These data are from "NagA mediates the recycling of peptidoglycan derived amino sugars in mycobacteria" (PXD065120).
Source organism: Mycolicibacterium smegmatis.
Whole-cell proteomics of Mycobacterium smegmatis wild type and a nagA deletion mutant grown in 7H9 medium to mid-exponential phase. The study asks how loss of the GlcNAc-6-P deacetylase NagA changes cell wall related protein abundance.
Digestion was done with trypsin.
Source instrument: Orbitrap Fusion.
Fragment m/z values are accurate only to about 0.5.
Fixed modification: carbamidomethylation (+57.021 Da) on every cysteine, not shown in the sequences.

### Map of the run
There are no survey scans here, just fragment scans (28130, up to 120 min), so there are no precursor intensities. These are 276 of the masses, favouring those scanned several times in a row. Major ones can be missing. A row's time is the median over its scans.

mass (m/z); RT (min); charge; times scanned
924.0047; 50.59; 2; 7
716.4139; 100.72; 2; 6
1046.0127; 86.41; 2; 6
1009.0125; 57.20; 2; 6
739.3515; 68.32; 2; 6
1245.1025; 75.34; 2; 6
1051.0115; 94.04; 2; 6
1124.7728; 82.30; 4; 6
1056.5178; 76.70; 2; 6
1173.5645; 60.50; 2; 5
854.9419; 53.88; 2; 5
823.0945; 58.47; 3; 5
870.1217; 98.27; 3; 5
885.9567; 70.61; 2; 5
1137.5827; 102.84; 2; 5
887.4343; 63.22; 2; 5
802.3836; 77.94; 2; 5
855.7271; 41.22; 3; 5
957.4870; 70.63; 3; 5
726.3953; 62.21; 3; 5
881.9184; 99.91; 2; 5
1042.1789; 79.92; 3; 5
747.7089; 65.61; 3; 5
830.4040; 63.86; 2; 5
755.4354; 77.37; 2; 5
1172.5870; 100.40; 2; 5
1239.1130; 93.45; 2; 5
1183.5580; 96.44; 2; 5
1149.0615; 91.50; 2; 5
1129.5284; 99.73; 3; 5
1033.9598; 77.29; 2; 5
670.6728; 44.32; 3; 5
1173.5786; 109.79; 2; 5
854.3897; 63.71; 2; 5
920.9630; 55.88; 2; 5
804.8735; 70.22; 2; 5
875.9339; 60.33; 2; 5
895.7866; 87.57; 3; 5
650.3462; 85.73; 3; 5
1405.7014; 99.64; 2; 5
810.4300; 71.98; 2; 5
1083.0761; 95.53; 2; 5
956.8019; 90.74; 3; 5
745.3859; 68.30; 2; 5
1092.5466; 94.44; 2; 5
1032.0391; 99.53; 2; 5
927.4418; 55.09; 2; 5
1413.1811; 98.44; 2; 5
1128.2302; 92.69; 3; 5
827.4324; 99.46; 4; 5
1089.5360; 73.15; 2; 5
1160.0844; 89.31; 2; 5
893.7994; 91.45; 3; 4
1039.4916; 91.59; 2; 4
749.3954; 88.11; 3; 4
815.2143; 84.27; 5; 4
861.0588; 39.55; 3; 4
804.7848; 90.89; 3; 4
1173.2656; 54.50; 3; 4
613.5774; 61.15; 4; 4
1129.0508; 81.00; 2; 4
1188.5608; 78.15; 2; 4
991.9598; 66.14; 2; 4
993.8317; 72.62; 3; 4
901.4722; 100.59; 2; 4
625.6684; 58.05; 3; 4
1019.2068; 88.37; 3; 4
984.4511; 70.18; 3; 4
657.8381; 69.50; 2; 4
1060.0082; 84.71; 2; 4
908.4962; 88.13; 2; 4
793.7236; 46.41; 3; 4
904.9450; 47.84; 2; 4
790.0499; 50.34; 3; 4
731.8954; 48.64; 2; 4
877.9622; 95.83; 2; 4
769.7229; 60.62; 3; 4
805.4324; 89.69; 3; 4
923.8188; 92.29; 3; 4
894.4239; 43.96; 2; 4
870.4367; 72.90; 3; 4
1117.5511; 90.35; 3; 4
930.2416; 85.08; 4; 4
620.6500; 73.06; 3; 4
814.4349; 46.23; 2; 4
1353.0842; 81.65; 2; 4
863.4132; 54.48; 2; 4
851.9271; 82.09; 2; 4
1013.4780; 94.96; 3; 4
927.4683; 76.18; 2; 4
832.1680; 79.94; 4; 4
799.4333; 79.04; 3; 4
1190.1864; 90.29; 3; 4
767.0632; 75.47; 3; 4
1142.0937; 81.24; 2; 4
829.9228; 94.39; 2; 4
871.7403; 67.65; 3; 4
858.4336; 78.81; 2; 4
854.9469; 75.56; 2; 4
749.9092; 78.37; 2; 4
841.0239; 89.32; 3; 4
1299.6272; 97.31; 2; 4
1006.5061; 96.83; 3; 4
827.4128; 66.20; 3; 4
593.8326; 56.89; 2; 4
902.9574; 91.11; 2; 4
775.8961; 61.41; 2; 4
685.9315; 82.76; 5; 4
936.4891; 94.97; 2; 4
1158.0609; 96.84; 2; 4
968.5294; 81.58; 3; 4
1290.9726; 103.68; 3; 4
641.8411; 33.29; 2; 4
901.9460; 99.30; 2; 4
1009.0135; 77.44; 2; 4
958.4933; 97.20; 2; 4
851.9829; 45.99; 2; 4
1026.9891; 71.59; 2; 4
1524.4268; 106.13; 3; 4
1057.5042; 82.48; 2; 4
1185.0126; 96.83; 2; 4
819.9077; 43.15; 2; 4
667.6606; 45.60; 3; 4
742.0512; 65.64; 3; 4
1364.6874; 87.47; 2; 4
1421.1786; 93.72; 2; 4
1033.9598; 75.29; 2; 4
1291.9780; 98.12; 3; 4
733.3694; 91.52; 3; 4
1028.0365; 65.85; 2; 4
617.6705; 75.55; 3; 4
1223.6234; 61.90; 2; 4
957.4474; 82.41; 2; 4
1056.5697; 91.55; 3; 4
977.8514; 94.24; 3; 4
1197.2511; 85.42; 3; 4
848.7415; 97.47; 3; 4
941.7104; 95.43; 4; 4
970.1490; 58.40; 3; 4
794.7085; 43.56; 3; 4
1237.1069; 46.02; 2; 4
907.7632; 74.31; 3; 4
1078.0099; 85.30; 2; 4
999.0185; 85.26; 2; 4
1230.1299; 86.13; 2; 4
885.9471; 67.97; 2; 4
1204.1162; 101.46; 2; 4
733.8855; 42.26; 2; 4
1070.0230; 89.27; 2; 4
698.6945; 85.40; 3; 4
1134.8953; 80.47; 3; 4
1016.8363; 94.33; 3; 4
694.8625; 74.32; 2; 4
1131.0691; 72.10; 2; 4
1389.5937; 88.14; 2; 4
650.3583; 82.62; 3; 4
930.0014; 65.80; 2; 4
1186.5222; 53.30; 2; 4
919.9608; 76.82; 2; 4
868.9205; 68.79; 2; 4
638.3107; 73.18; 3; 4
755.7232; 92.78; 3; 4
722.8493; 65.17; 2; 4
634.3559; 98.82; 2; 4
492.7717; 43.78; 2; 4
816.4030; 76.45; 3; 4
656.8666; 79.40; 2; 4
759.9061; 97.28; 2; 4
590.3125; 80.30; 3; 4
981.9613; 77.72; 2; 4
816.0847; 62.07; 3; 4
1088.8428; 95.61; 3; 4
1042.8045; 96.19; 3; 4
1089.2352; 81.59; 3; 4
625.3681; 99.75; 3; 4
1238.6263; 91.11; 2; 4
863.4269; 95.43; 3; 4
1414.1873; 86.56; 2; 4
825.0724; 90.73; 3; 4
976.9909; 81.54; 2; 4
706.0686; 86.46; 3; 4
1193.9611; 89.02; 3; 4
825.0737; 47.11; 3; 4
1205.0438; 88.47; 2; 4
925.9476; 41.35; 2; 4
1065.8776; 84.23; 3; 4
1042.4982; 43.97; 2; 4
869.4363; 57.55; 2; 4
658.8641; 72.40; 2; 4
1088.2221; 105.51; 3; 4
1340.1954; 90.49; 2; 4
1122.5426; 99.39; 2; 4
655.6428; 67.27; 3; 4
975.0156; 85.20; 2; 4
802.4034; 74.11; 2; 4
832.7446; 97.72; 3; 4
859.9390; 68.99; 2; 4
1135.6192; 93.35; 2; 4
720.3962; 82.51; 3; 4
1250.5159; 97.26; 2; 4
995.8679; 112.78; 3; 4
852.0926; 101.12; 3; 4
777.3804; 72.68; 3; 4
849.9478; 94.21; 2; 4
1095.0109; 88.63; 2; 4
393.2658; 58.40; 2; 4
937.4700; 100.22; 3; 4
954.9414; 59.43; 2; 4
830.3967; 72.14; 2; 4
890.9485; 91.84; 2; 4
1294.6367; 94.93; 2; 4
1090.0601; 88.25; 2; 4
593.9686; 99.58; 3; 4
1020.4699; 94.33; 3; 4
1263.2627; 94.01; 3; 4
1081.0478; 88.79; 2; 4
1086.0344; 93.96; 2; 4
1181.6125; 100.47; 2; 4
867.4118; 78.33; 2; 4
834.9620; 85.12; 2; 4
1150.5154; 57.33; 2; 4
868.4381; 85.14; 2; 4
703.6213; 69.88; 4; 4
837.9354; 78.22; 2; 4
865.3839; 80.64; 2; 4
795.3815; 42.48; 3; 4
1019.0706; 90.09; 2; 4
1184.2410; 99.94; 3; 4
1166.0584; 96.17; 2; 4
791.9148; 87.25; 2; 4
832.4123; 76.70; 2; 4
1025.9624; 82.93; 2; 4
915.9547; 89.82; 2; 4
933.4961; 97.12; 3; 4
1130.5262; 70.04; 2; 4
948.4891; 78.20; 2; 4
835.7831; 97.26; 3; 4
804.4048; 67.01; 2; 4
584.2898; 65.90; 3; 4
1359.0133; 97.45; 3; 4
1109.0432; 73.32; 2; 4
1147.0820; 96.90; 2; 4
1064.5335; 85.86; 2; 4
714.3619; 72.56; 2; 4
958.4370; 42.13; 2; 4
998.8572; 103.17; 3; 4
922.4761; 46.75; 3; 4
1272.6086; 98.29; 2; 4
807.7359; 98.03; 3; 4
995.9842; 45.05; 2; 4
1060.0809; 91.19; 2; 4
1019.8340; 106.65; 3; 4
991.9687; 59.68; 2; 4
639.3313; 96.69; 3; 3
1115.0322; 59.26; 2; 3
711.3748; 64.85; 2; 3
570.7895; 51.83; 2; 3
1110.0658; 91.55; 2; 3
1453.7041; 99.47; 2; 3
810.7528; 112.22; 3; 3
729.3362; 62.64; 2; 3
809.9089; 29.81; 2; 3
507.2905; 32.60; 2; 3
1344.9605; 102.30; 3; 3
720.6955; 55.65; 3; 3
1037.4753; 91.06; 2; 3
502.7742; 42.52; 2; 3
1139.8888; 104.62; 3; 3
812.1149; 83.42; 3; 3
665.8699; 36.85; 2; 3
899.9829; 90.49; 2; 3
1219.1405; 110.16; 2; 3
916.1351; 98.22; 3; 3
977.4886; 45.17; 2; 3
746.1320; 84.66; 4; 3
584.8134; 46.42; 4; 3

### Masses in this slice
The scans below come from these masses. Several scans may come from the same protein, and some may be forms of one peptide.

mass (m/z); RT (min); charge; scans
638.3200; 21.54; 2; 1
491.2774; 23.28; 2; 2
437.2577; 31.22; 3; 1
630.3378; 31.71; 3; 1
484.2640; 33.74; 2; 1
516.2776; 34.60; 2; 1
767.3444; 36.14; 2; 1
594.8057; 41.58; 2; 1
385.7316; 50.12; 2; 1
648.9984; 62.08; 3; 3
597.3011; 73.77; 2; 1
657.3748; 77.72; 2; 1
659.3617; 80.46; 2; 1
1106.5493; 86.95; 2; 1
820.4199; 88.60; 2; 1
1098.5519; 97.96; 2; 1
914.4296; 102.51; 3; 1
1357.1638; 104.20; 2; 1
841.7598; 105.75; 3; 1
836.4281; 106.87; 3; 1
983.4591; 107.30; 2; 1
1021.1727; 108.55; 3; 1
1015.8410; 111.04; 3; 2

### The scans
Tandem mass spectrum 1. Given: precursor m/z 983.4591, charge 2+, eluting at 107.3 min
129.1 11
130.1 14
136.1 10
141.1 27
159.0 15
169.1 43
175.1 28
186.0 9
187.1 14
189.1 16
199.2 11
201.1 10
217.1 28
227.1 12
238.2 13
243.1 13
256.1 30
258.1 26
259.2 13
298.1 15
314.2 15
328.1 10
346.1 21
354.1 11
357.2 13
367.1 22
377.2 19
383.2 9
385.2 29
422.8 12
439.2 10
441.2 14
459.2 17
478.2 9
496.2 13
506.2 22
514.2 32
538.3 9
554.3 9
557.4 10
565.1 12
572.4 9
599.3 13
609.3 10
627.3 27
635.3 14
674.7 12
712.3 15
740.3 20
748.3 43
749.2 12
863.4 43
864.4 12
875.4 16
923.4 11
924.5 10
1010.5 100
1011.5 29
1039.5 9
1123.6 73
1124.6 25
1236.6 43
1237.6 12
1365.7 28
Shortlist:
#1 SEPASEELLFDIEEAMR: 0.98
From: Metal-sulfur cluster biosynthetic enzyme (MSMEI_3048, I7G1B3)
Marked peaks: y8 = 1010.5 | y9 = 1123.6 | y6 = 748.3 | y10 = 1236.6 | y7 = 863.4 | y8 iso1 = 1011.5 | b4 = 385.2 | b2 = 217.1 | y11 = 1365.7 | y1 = 175.1 | y9 iso1 = 1124.6 | y4 = 506.2 | b4-H2O = 367.1 | y3 = 377.2 | y15++ = 875.4 | a2 = 189.1 | b3 = 314.2 | b7-H2O = 712.3 | y5 = 635.3 | a4 = 357.2 | y7 iso1 = 864.4 | y6 iso1 = 749.2 | y10 iso1 = 1237.6 | b2-H2O = 199.2

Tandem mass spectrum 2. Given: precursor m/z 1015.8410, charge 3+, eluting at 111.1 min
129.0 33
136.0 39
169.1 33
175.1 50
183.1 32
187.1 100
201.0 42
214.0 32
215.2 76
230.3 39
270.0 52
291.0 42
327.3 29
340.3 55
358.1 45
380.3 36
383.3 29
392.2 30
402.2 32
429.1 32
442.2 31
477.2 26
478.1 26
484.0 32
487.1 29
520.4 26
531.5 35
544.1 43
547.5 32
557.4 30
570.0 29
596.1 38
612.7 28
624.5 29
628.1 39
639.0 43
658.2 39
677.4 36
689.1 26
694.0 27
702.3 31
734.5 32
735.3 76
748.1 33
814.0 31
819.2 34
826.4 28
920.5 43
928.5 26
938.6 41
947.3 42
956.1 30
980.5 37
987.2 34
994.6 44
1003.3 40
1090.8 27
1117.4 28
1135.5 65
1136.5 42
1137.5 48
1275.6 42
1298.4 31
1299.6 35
Shortlist:
#1 DVVDPELGINVVDLGLVYGMNVEQGESGK: 0.90
From: Metal-sulfur cluster biosynthetic enzyme (MSMEI_3048, I7G1B3)
Marked peaks: a2 = 187.1 | b2 = 215.2 | y11 = 1135.5 | y3 = 291.0 | y9 or b18-H2O++ = 947.3 | y11 iso1 = 1136.5 | b9 = 938.6 | imm(Y) = 136.0 | y1-H2O = 129.0 | y7 = 734.5 | b4 = 429.1 | y12 = 1298.4 | b18++ = 956.1 | y11-H2O = 1117.4 | y5 = 477.2

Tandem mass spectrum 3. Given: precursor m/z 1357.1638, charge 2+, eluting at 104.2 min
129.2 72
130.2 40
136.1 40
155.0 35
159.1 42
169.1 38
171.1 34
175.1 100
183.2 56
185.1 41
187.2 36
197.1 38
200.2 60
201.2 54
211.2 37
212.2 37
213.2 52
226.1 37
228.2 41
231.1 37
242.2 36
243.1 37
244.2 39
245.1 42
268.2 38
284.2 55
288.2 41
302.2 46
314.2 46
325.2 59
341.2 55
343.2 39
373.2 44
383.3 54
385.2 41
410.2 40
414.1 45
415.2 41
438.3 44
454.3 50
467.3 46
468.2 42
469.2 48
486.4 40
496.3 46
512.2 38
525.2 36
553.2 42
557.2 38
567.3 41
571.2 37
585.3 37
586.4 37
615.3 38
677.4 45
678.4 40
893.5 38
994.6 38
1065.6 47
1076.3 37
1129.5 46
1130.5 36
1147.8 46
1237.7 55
Shortlist:
#1 GLITEAGTDPDTGATTFATTDLFLER: 0.90
From: Transcriptional regulator (MSMEG_3741, A0QYQ2)
Marked peaks: y1 = 175.1 | b3 = 284.2 | y9 = 1065.6 | b5-H2O = 496.3 | y5 = 677.4 | b6-H2O = 567.3 | b4 = 385.2 | y7 = 893.5 | y8 = 994.6 | b6 = 585.3 | b2 = 171.1

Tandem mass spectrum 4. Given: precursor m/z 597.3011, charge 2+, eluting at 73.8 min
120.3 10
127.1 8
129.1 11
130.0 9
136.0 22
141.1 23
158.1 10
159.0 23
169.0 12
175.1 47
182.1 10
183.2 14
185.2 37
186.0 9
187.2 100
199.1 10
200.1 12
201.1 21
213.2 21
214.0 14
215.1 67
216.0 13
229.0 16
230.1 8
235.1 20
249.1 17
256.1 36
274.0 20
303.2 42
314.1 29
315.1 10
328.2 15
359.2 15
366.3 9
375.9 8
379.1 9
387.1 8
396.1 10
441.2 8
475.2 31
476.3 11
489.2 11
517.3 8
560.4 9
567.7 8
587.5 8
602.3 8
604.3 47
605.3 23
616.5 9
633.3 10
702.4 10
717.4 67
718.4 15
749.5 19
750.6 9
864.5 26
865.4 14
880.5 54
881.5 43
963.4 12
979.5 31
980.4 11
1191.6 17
Shortlist:
#1 DVVYIEWNR: 0.99
From: Rhodanese domain protein (MSMEI_0752, I7FWY8)
Marked peaks: a2 = 187.2 | y5 = 717.4 | b2 = 215.1 | y6 = 880.5 | y4 = 604.3 | y1 = 175.1 | y3 = 475.2 | y7 = 979.5 | b3 = 314.1 | y4 iso1 = 605.3 | imm(W) = 159.0 | imm(Y) = 136.0 | y5 iso1 = 718.4 | y5++ = 359.2 | y3 iso1 = 476.3 | y7 iso1 = 980.4 | y1-NH3 = 158.1 | y6++ = 441.2

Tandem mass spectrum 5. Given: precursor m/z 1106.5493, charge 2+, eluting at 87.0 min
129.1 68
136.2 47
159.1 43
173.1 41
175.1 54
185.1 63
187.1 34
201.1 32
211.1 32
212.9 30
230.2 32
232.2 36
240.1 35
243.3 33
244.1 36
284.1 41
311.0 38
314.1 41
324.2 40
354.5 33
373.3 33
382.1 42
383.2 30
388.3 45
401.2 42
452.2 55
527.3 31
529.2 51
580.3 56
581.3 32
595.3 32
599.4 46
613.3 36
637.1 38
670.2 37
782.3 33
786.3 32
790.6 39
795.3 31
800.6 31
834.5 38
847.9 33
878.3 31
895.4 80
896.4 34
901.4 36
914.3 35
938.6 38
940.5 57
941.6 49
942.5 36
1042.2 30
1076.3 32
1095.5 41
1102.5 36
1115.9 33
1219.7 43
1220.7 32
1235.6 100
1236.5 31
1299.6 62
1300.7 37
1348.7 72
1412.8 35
Shortlist:
#1 TGLEQTGILGM(+15.99)TVSEVQGYGR: 0.99
From: Nitrogen regulatory protein P-II (MSMEG_2426, A0QV28)
Marked peaks: y8 = 895.4 | y12 = 1299.6 | y5 = 580.3 | y4 = 452.2 | y1 = 175.1 | b5 = 529.2 | imm(Y) = 136.2 | b2 = 159.1 | b4 = 401.2 | y10 = 1095.5 | y12 iso1 = 1300.7 | a3 = 244.1 | y2 = 232.2 | y13 = 1412.8 | y8 iso1 = 896.4 | b8 = 800.6

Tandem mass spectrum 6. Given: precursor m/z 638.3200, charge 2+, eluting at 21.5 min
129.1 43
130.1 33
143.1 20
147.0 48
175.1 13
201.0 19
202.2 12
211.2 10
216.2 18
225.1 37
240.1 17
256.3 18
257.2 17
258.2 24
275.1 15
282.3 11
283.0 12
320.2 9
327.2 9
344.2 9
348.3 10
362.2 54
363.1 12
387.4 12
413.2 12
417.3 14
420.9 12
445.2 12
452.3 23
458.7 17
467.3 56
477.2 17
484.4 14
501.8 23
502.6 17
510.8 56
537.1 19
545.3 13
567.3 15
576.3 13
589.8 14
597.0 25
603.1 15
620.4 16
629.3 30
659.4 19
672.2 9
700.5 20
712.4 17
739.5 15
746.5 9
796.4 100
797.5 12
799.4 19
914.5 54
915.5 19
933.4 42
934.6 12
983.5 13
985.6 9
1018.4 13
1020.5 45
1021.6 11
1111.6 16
Shortlist:
#1 AAISHGYVDSQK: 0.99
From: Proline rich secreted protein Mtc28 (mtc28, I7GGA5)
Marked peaks: y7 = 796.4 | y8++ = 467.3 | y9++ = 510.8 | b9 = 914.5 | y3 = 362.2 | y1 = 147.0 | y9 = 1020.5 | y1-H2O = 129.1 | y8 = 933.4 | precursor-H2O++ = 629.3 | y2-NH3 = 258.2 | a5 = 452.3 | b2 = 143.1 | b7 = 700.5 | b8 = 799.4 | b3 = 256.3 | y4 = 477.2 | y6 = 739.5 | y2 = 275.1 | y10++ = 567.3 | y11++ = 603.1 | y5 = 576.3 | b10-H2O = 983.5 | y3 iso1 = 363.1 | y8 iso1 = 934.6 | y7 iso1 = 797.5 | y9 iso1 = 1021.6 | y3-H2O = 344.2

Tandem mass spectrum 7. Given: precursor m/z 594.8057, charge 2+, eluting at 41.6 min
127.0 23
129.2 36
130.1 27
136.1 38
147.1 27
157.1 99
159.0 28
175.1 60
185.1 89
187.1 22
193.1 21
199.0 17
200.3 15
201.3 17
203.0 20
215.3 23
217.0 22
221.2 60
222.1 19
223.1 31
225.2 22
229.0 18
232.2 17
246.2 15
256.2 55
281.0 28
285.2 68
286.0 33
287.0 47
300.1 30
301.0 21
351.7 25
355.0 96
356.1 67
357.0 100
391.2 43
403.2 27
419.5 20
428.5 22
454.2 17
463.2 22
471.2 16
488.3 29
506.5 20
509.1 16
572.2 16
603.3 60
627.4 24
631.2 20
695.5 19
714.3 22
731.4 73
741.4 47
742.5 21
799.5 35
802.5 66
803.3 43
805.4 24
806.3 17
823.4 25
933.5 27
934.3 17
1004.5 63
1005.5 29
Shortlist:
#1 LAAMAQDLAER: 0.99
From: Transcriptional regulator (MSMEG_3741, A0QYQ2)
Marked peaks: a2 = 157.1 | b2 = 185.1 | y6 = 731.4 | y7 = 802.5 | y9 = 1004.5 | y1 = 175.1 | y5 = 603.3 | b3 = 256.2 | y7 iso1 = 803.3 | y9 iso1 = 1005.5 | y4 = 488.3 | y8 = 933.5 | y6-NH3 = 714.3

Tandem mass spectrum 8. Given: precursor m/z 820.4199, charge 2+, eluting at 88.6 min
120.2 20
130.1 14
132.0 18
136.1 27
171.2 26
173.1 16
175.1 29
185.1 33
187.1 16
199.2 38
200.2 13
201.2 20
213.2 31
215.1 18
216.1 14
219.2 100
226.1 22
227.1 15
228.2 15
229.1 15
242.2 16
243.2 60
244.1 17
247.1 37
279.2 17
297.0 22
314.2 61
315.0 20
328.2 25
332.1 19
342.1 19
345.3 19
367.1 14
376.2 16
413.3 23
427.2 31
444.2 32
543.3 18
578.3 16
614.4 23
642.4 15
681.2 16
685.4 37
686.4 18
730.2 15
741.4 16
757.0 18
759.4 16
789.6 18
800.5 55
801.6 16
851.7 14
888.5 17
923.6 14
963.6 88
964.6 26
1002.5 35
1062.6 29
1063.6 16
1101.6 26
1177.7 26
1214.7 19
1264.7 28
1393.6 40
Shortlist:
#1 FVESDVYDAAVVLGR: 0.99
From: Methyltransferase type 11 (MSMEI_0531, I7FWK6)
Marked peaks: a2 = 219.2 | y9 = 963.6 | y8 = 800.5 | y13 = 1393.6 | b2 = 247.1 | y7 = 685.4 | y4 = 444.2 | y4-NH3 = 427.2 | y1 = 175.1 | y10 = 1062.6 | y12 = 1264.7 | imm(Y) = 136.1 | y11 = 1177.7 | y9 iso1 = 964.6 | y3-NH3 = 328.2 | y6 = 614.4 | y3 = 345.3 | y5 = 543.3 | y7 iso1 = 686.4 | y2-NH3 = 215.1 | y8 iso1 = 801.6 | b3 = 376.2 | y10 iso1 = 1063.6 | b5 = 578.3

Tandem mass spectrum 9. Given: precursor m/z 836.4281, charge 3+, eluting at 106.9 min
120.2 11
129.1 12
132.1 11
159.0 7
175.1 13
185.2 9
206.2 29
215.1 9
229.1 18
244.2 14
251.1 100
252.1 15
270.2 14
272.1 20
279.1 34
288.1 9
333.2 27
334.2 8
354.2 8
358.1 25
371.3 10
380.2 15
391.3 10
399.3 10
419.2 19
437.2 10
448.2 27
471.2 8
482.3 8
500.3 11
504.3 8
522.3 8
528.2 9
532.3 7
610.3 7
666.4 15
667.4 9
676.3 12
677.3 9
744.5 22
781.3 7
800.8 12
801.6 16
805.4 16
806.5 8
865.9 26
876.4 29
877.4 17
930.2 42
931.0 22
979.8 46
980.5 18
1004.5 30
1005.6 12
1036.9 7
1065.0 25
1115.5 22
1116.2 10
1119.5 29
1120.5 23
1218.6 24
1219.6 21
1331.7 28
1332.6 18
Shortlist:
#1 MFTGIVEELGVLVDKAELDDSAR: 0.99
From: Riboflavin synthase (ribE, A0QWU9)
Marked peaks: a2 = 251.1 | y18++ = 979.8 | y17++ = 930.2 | b2 = 279.1 | y9 = 1004.5 | y10 = 1119.5 | y8 = 876.4 | y12 = 1331.7 | y3 = 333.2 | y4 = 448.2 | y16++ = 865.9 | y20++ = 1065.0 | y11 = 1218.6 | y10 iso1 = 1120.5 | y21++ = 1115.5 | y14++ = 744.5 | y11 iso1 = 1219.6 | b4-H2O = 419.2 | y12 iso1 = 1332.6 | y2-NH3 = 229.1 | y8 iso1 = 877.4 | y7 = 805.4 | y12++ = 666.4 | b3 = 380.2 | y1 = 175.1 | y9 iso1 = 1005.6 | y6 = 676.3 | y15++ = 800.8 | imm(F) = 120.2 | b4 = 437.2 | y7 iso1 = 806.5 | a5 = 522.3 | y11++ = 610.3 | b5-H2O = 532.3

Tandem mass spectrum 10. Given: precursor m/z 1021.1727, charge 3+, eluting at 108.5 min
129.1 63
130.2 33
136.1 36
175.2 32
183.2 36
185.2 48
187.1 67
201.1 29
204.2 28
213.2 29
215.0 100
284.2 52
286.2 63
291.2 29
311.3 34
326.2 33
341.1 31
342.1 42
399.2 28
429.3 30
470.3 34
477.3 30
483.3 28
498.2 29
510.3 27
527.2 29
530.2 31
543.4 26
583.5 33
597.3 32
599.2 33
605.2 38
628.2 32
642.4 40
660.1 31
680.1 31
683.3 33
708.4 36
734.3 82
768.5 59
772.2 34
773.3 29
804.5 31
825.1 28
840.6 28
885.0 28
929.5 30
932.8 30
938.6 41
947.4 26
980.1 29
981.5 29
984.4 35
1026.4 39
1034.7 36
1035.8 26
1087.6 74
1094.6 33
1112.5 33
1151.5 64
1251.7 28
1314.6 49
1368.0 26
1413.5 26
Compared with scan 2, the neutral mass is about 16.00 Da heavier. The peaks in common include that scan's b2, b4, b9, y3, y5 and y7. Moved by the same mass: that scan's y11 to 1151.5, y12 to 1314.6.
Shortlist:
#1 DVVDPELGINVVDLGLVYGM(+15.99)NVEQGESGK: 0.99
From: Metal-sulfur cluster biosynthetic enzyme (MSMEI_3048, I7G1B3)
Marked peaks: b2 = 215.0 | y7 = 734.3 | a2 = 187.1 | y11 = 1151.5 | y1-H2O = 129.1 | a3 = 286.2 | b15++ or b7 = 768.5 | y12 = 1314.6 | b9 = 938.6 | y6 = 605.2 | imm(Y) = 136.1 | b19++ = 984.4 | y10 = 1094.6 | b4 = 429.3 | y9-H2O = 929.5 | y5 = 477.3 | y3 = 291.2 | a5 = 498.2 | b16++ = 825.1 | y2 = 204.2 | y13 = 1413.5 | y9 = 947.4

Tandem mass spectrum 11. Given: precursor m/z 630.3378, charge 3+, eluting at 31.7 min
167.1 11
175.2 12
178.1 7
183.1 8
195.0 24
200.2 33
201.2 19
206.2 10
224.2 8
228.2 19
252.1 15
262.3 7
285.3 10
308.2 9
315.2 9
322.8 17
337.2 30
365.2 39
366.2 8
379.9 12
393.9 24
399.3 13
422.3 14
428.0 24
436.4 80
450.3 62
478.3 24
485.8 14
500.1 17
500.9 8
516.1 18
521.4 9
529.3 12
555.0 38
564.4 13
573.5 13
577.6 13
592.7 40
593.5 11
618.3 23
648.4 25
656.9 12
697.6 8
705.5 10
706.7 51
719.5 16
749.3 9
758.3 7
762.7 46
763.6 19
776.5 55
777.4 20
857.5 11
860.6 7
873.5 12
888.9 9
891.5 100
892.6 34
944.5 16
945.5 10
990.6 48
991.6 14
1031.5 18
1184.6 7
Shortlist:
#1 LGGHIVQGHVDGTGSVISR: 0.99
From: Riboflavin synthase (ribE, A0QWU9)
Marked peaks: y9 = 891.5 | b9++ = 450.3 | y8 = 776.5 | y14++ = 706.7 | y10 = 990.6 | y12++ or y18+++ = 592.7 | b4 = 365.2 | y16+++ = 555.0 | y9 iso1 = 892.6 | a3 = 200.2 | b5 = 478.3 | y6 = 618.3 | y8 iso1 = 777.4 | b3 = 228.2 | b10++ = 500.1 | y7 = 719.5 | y10 iso1 = 991.6 | y11++ = 564.4 | y1 = 175.2 | y13++ = 656.9 | y9-H2O = 873.5 | b7 = 705.5 | b4++ = 183.1 | b4 iso1 = 366.2 | y14-H2O++ = 697.6 | y2 = 262.3 | y12 = 1184.6

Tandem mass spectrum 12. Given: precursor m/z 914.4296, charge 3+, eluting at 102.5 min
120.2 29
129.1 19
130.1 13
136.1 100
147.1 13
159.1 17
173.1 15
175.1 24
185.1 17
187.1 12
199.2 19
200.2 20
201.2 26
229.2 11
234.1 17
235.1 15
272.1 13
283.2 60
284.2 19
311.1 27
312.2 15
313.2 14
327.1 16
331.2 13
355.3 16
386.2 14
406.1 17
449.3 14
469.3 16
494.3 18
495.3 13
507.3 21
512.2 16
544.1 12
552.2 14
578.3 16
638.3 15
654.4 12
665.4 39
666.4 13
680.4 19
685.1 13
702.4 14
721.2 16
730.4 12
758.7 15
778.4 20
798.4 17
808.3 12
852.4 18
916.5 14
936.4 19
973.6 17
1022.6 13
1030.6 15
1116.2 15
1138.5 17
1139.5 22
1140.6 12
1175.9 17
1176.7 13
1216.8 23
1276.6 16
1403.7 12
Shortlist:
#1 FYSNGLDLEWLGAHSDQGAWYVGR: 0.99
From: Enoyl-CoA hydratase/isomerase (MSMEI_6380, I7GFX0)
Marked peaks: imm(Y) = 136.1 | a2 = 283.2 | b2 = 311.1 | y1 = 175.1 | y5 = 680.4 | y8 = 936.4 | y4 = 494.3 | y10 = 1138.5 | imm(W) = 159.1 | b4 = 512.2 | y11++ = 638.3 | y18++ = 1030.6 | y16++ = 916.5 | y13++ = 702.4 | b5-NH3 = 552.2 | y3 = 331.2 | y13 = 1403.7 | y7 = 808.3

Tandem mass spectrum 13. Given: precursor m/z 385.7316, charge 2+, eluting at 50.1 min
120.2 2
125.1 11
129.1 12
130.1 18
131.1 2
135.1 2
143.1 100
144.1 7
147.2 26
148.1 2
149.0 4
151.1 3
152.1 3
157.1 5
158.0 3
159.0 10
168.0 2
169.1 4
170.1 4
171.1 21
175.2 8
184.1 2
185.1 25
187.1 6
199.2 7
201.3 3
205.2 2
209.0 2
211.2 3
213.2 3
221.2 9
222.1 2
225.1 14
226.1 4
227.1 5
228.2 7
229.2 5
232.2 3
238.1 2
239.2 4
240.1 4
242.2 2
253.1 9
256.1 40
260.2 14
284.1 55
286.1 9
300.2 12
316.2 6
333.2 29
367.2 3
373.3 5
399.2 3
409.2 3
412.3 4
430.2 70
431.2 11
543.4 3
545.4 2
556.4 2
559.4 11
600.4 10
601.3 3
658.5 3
Shortlist:
#1 AVGLPWK: 0.99
From: Rhodanese domain protein (MSMEI_0752, I7FWY8)
Marked peaks: a2 = 143.1 | y3 = 430.2 | y2 = 333.2 | y1 = 147.2 | b2 = 171.1 | y1-NH3 = 130.1 | y1-H2O = 129.1 | y3 iso1 = 431.2 | y5 = 600.4 | imm(W) = 159.0 | b3 = 228.2 | y2-NH3 = 316.2 | y3-H2O = 412.3 | y4 = 543.4 | y5 iso1 = 601.3

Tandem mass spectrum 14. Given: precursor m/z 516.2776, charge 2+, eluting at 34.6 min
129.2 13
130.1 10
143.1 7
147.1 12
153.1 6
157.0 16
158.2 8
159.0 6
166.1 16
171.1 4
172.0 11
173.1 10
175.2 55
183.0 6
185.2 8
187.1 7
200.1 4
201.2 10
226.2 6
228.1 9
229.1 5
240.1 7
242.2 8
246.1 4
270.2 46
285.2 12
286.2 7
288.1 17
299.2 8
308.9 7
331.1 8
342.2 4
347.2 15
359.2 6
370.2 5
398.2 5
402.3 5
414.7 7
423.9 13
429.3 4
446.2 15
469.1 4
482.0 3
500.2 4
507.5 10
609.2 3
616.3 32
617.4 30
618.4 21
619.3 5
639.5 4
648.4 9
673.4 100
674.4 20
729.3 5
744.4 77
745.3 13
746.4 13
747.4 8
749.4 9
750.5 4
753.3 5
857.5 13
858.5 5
Shortlist:
#1 SSLAGVAVGDR: 0.99
From: Riboflavin synthase (ribE, A0QWU9)
Marked peaks: y7 = 673.4 | y8 = 744.4 | y1 = 175.2 | b3-H2O = 270.2 | y6 = 616.3 | y7 iso1 = 674.4 | b3 = 288.1 | b2-H2O = 157.0 | y3 = 347.2 | y4 = 446.2 | y9 or b10 = 857.5 | y8 iso1 = 745.3 | a2 = 147.1 | precursor-H2O++ = 507.5 | a4 = 331.1 | b4 = 359.2 | b5-H2O = 398.2 | y5-NH3 = 500.2

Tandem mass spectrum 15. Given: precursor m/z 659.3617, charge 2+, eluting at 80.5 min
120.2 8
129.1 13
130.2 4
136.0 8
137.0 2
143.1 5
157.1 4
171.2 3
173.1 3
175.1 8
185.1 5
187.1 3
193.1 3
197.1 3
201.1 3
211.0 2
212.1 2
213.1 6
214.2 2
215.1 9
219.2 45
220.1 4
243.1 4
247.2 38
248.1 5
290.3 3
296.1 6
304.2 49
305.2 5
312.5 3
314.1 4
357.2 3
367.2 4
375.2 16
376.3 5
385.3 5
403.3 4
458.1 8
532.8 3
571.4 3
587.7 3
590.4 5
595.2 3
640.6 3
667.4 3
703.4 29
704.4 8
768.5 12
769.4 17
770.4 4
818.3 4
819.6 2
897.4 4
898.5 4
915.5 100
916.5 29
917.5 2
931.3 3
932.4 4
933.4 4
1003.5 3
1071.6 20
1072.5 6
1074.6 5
Shortlist:
#1 FVGVPDLSSLQR: 0.99
From: Rhodanese domain protein (MSMEI_0752, I7FWY8)
Marked peaks: y8 = 915.5 | b3 = 304.2 | a2 = 219.2 | b2 = 247.2 | y6 = 703.4 | y8 iso1 = 916.5 | y10 = 1071.6 | a4 = 375.2 | y6 iso1 = 704.4 | y1 = 175.1 | y10 iso1 = 1072.5 | b4-H2O = 385.3 | y5 = 590.4 | y1-H2O = 157.1 | y8-H2O = 897.4 | b4 = 403.3

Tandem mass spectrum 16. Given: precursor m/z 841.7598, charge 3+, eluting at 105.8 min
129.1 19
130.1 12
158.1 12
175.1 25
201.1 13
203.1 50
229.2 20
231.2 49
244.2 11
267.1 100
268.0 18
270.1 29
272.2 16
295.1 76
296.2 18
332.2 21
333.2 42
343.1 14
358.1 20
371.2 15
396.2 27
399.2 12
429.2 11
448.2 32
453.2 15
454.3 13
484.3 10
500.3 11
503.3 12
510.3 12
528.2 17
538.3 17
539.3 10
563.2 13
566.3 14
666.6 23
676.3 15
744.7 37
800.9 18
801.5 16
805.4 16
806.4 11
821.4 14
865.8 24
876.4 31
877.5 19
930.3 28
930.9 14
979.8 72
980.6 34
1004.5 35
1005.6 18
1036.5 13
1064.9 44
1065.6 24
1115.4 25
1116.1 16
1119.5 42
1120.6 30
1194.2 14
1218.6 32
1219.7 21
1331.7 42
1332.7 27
Against scan 9, this peptide measures about 16.00 Da heavier. Recurring here: scan 9's y12++, y14++, y15++, y16++, y17++, y18++, y20++ and y21++. Moved by the same mass: scan 9's b2 to 295.1, b3 to 396.2, b4 to 453.2.
Shortlist:
#1 M(+15.99)FTGIVEELGVLVDKAELDDSAR: 0.99
From: Riboflavin synthase (ribE, A0QWU9)
Marked peaks: a2 = 267.1 | b2 = 295.1 | y18++ = 979.8 | y20++ = 1064.9 | y10 = 1119.5 | y12 = 1331.7 | y3 = 333.2 | y14++ = 744.7 | y9 = 1004.5 | y4 = 448.2 | y11 = 1218.6 | y8 = 876.4 | y10 iso1 = 1120.6 | y17++ = 930.3 | y12 iso1 = 1332.7 | b3 = 396.2 | y1 = 175.1 | y21++ = 1115.4 | y16++ = 865.8 | y12++ = 666.6 | y11 iso1 = 1219.7 | y2-NH3 = 229.2 | y8 iso1 = 877.5 | y15++ = 800.9 | y9 iso1 = 1005.6 | a5 = 538.3 | y7 = 805.4 | y6 = 676.3 | b4 = 453.2 | b5 = 566.3 | b9 = 1036.5 | y5 = 563.2 | y1-NH3 = 158.1

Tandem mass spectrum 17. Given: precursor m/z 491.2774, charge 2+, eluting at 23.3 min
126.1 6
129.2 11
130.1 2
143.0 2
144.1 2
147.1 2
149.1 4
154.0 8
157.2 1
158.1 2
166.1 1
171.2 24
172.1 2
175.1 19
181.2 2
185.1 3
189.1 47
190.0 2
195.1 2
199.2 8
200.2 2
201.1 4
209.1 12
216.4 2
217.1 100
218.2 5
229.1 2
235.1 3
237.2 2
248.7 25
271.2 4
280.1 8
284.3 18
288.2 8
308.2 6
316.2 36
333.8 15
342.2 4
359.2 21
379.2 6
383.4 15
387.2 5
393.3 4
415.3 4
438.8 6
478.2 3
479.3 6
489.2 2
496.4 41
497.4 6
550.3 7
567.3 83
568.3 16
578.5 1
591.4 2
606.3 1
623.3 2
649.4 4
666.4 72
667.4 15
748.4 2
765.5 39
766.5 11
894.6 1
Shortlist:
#1 SEVVAHALR: 0.99
From: Tyrosine-protein kinase PtkA (MSMEG_4308, A0R097)
Marked peaks: b2 = 217.1 | y5 = 567.3 | y6 = 666.4 | a2 = 189.1 | y4 = 496.4 | y7 = 765.5 | b3 = 316.2 | y4++ = 248.7 | y3 = 359.2 | y1 = 175.1 | y5++ = 284.3 | y5 iso1 = 568.3 | y6 iso1 = 667.4 | y6++ = 333.8 | y7++ = 383.4 | y7 iso1 = 766.5 | y2 or a3 = 288.2 | b2-H2O = 199.2 | y5-NH3 = 550.3 | y4-NH3 = 479.3 | y4 iso1 = 497.4 | y3-NH3 = 342.2 | y2-NH3 = 271.2 | b4 = 415.3 | y6-NH3 = 649.4 | y4-H2O = 478.2 | y1-NH3 = 158.1 | b6 = 623.3

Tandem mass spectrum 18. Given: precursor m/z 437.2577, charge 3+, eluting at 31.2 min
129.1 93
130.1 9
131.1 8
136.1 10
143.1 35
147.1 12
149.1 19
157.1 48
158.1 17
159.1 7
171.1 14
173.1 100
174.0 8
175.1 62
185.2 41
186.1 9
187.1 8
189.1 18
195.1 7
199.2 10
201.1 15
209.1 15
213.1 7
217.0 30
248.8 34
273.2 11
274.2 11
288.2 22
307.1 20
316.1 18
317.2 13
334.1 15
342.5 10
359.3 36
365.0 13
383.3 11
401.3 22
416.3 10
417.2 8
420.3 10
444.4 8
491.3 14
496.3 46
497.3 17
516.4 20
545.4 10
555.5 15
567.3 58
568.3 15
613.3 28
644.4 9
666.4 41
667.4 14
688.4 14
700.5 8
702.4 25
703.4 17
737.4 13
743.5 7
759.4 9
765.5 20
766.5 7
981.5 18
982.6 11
Against scan 17, the neutral mass is about 328.21 Da heavier. Recurring here: scan 17's y1, y3, y4, y4++, y5, y6, y7 and y7++. Moved by the same mass: that scan's b2 to 545.4 (b5 here), b3 to 644.4 (b6 here), b4 to 743.5 (b7 here).
Shortlist:
#1 SLKSEVVAHALR: 0.99
From: Tyrosine-protein kinase PtkA (MSMEG_4308, A0R097)
Marked peaks: a2 = 173.1 | y1 = 175.1 | y5 = 567.3 | y1-H2O = 157.1 | y4 = 496.3 | y6 = 666.4 | y3 = 359.3 | y4++ = 248.8 | y2 = 288.2 | y7 = 765.5 | y9 = 981.5 | y4 iso1 = 497.3 | b2 = 201.1 | y10++ = 555.5 | y6 iso1 = 667.4 | y9++ = 491.3 | b5++ = 273.2 | y7++ = 383.3 | y9 iso1 = 982.6 | b5 = 545.4 | b4 = 416.3 | b6 = 644.4 | y7 iso1 = 766.5 | b7 = 743.5

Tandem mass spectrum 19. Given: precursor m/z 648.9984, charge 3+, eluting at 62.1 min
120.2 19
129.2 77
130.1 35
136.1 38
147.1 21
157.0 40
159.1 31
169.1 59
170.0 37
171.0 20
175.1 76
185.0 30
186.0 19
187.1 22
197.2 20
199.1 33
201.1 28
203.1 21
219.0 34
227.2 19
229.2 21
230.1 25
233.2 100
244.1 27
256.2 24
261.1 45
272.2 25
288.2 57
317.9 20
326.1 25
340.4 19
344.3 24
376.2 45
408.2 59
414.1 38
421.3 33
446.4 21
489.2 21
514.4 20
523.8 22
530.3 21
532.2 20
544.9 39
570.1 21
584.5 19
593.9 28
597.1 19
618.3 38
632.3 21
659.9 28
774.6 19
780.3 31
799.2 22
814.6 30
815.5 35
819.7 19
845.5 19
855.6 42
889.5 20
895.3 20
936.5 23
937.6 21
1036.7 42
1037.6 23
Compared with scan 7, this peptide measures about 756.38 Da heavier. The peaks in common include scan 7's b2, b3 and y1.
Shortlist:
#1 LAAMAQDLAERDSGIDLR: 0.90
From: Transcriptional regulator (MSMEG_3741, A0QYQ2)
Marked peaks: y1 = 175.1 | y2 = 288.2 | a2 or y1-H2O = 157.0 | y14++ = 780.3 | b8 = 814.6 | b2 = 185.0 | b3 = 256.2 | y15++ = 845.5

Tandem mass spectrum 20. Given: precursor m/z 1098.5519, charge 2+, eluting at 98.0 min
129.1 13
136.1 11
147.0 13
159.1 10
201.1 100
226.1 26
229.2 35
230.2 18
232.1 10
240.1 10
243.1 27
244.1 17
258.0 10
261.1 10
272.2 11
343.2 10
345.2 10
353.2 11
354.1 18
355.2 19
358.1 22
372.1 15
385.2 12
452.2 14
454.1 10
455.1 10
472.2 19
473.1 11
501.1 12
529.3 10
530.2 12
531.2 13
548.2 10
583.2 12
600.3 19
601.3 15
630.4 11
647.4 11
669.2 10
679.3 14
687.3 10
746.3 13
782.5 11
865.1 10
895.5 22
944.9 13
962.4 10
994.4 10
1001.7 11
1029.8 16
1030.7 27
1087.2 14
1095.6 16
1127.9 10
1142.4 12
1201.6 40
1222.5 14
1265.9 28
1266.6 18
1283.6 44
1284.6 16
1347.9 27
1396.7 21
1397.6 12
Relative to scan 5, this peptide measures about 15.99 Da lighter. Shared peaks include that scan's b2, b5, y2, y4 and y10. Moved by the same mass: scan 5's y12 to 1283.6, y13 to 1396.7.
Shortlist:
#1 TGLEQTGILGMTVSEVQGYGR: 0.99
From: Nitrogen regulatory protein P-II (MSMEG_2426, A0QV28)
Marked peaks: y12 = 1283.6 | y8 or b9-H2O = 895.5 | y13 = 1396.7 | y12-NH3 = 1266.6 | y10 = 1095.6 | y4 = 452.2 | y6 = 679.3 | a5 = 501.1 | y13 iso1 = 1397.6 | imm(Y) = 136.1 | b3 = 272.2 | b6 = 630.4 | b8-H2O = 782.5 | y10++ = 548.2 | b7-H2O = 669.2 | b5 = 529.3 | y2 = 232.1 | b7 = 687.3 | b2 = 159.1 | y9 = 994.4

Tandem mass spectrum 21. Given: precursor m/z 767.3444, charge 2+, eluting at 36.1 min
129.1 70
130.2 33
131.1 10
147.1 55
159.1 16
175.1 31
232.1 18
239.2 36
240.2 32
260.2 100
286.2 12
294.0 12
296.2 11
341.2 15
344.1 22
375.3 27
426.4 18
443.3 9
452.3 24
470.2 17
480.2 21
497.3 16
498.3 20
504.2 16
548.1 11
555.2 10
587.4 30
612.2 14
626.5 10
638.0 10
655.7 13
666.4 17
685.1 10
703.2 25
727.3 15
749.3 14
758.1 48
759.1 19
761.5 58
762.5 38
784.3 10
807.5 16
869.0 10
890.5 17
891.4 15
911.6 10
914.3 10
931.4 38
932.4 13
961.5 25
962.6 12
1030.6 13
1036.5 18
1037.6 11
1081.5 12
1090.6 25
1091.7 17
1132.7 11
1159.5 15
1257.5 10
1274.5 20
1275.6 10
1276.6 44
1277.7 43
Shortlist:
#1 SDGTHNDGFVEDLK: 0.99
From: Rhodanese domain protein (MSMEI_0752, I7FWY8)
Marked peaks: y2 or b3 = 260.2 | y1-H2O = 129.1 | y1 = 147.1 | precursor-H2O++ = 758.1 | b9 = 931.4 | a2 = 175.1 | y10++ = 587.4 | y3 = 375.3 | b5-H2O = 480.2 | b12 or y11 = 1274.5 | b5 = 498.3 | a3 = 232.1 | y9 = 1036.5 | y12++ = 666.4 | a5 = 470.2 | y7 = 807.5 | y4 = 504.2 | b11 = 1159.5 | b7 = 727.3 | b6 = 612.2 | b9 iso1 = 932.4 | b10 = 1030.6 | y9 iso1 = 1037.6 | b12-NH3 or y11-NH3 = 1257.5 | b8 = 784.3 | y11++ or b12++ = 638.0 | b9-NH3 = 914.3

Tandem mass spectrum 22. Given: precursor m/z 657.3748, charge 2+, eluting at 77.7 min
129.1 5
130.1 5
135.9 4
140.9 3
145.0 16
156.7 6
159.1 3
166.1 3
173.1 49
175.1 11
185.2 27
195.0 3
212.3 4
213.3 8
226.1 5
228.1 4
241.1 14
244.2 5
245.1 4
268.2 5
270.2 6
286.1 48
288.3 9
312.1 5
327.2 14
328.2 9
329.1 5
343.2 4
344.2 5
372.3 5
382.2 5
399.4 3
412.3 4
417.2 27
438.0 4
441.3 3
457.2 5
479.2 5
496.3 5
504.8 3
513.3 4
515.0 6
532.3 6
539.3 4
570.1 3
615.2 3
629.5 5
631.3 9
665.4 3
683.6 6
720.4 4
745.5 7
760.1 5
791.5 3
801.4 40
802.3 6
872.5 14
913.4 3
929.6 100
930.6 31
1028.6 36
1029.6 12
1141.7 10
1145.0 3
Shortlist:
#1 TALVGAGLVDELR: 0.99
From: Metal-sulfur cluster biosynthetic enzyme (MSMEI_3048, I7G1B3)
Marked peaks: y9 = 929.6 | b2 = 173.1 | b3 = 286.1 | y7 = 801.4 | y10 = 1028.6 | y9 iso1 = 930.6 | y3 = 417.2 | a2 = 145.0 | y8 = 872.5 | y10 iso1 = 1029.6 | y1 = 175.1 | y11 = 1141.7 | y2 = 288.3 | y5 = 631.3 | y2-H2O = 270.2 | y4 = 532.3 | y7 iso1 = 802.3 | b3-H2O = 268.2 | b6 = 513.3 | b8-H2O = 665.4

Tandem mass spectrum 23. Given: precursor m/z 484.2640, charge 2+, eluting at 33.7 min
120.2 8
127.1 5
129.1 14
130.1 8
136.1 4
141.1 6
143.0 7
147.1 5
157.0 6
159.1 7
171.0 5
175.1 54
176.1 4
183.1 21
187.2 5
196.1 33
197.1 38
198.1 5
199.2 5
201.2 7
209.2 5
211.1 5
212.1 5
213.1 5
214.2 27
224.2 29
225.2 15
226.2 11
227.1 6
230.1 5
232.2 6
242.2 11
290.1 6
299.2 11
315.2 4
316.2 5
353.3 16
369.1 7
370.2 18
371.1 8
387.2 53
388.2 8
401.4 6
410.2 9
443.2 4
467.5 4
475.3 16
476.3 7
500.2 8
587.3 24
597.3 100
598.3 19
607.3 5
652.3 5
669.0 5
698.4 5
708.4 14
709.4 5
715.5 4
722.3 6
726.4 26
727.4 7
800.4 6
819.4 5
Shortlist:
#1 QLEPLPDR: 0.99
From: Tyrosine-protein kinase PtkA (MSMEG_4308, A0R097)
Marked peaks: y5 = 597.3 | y1 = 175.1 | y3 = 387.2 | b2-H2O = 224.2 | a2 = 214.2 | y6 = 726.4 | y5 iso1 = 598.3 | y3-NH3 = 370.2 | b3-H2O = 353.3 | precursor-H2O++ = 475.3 | y6-H2O = 708.4 | y5++ = 299.2 | b2 = 242.2 | b3 = 371.1 | y3 iso1 = 388.2 | y4 = 500.2 | y6 iso1 = 727.4 | y3-H2O = 369.1 | y2 = 290.1

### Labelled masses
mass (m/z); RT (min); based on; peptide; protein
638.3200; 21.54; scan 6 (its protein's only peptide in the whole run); AAISHGYVDSQK; mtc28 (rests on one peptide)
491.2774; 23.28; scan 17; SEVVAHALR; Tyrosine-protein kinase PtkA (A0R097)
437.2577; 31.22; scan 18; SLKSEVVAHALR; Tyrosine-protein kinase PtkA (A0R097)
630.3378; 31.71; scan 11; LGGHIVQGHVDGTGSVISR; ribE
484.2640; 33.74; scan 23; QLEPLPDR; Tyrosine-protein kinase PtkA (A0R097)
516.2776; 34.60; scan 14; SSLAGVAVGDR; ribE
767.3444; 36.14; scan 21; SDGTHNDGFVEDLK; Rhodanese domain protein (I7FWY8)
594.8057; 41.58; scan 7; LAAMAQDLAER; Transcriptional regulator (A0QYQ2)
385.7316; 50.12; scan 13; AVGLPWK; Rhodanese domain protein (I7FWY8)
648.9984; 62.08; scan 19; LAAMAQDLAERDSGIDLR; Transcriptional regulator (A0QYQ2)
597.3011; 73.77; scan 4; DVVYIEWNR; Rhodanese domain protein (I7FWY8)
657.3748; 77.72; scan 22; TALVGAGLVDELR; Metal-sulfur cluster biosynthetic enzyme (I7G1B3)
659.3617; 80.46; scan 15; FVGVPDLSSLQR; Rhodanese domain protein (I7FWY8)
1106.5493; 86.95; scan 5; TGLEQTGILGM(+15.99)TVSEVQGYGR; Nitrogen regulatory protein P-II (A0QV28)
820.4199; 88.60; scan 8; FVESDVYDAAVVLGR; Methyltransferase type 11 (I7FWK6)
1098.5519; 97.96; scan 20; TGLEQTGILGMTVSEVQGYGR; Nitrogen regulatory protein P-II (A0QV28)
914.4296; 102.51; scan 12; FYSNGLDLEWLGAHSDQGAWYVGR; Enoyl-CoA hydratase/isomerase (I7GFX0)
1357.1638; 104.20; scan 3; GLITEAGTDPDTGATTFATTDLFLER; Transcriptional regulator (A0QYQ2)
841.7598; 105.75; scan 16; M(+15.99)FTGIVEELGVLVDKAELDDSAR; ribE
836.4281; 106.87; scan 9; MFTGIVEELGVLVDKAELDDSAR; ribE
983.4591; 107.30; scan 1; SEPASEELLFDIEEAMR; Metal-sulfur cluster biosynthetic enzyme (I7G1B3)
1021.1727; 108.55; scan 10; DVVDPELGINVVDLGLVYGM(+15.99)NVEQGESGK; Metal-sulfur cluster biosynthetic enzyme (I7G1B3)
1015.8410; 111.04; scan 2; DVVDPELGINVVDLGLVYGMNVEQGESGK; Metal-sulfur cluster biosynthetic enzyme (I7G1B3)

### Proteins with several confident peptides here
- Scans 1, 2, 10 and 22: 3 peptides of Metal-sulfur cluster biosynthetic enzyme (MSMEI_3048, I7G1B3). These scans cover residues 2-47 and 72-84 of its 113 residues.
- Scans 3, 7 and 19: 3 peptides of Transcriptional regulator (MSMEG_3741, A0QYQ2). These scans cover residues 107-124 and 195-220 of its 276 residues.
- Scans 4, 13, 15 and 21: 4 peptides of Rhodanese domain protein (MSMEI_0752, I7FWY8). These scans cover residues 35-69 and 128-134 of its 136 residues.
- Scans 9, 11, 14 and 16: 3 peptides of Riboflavin synthase (ribE, A0QWU9). These scans cover residues 1-23, 71-81 and 94-112 of its 199 residues.
- Scans 17, 18 and 23: 3 peptides of Tyrosine-protein kinase PtkA (MSMEG_4308, A0R097). These scans cover residues 154-173 of its 230 residues.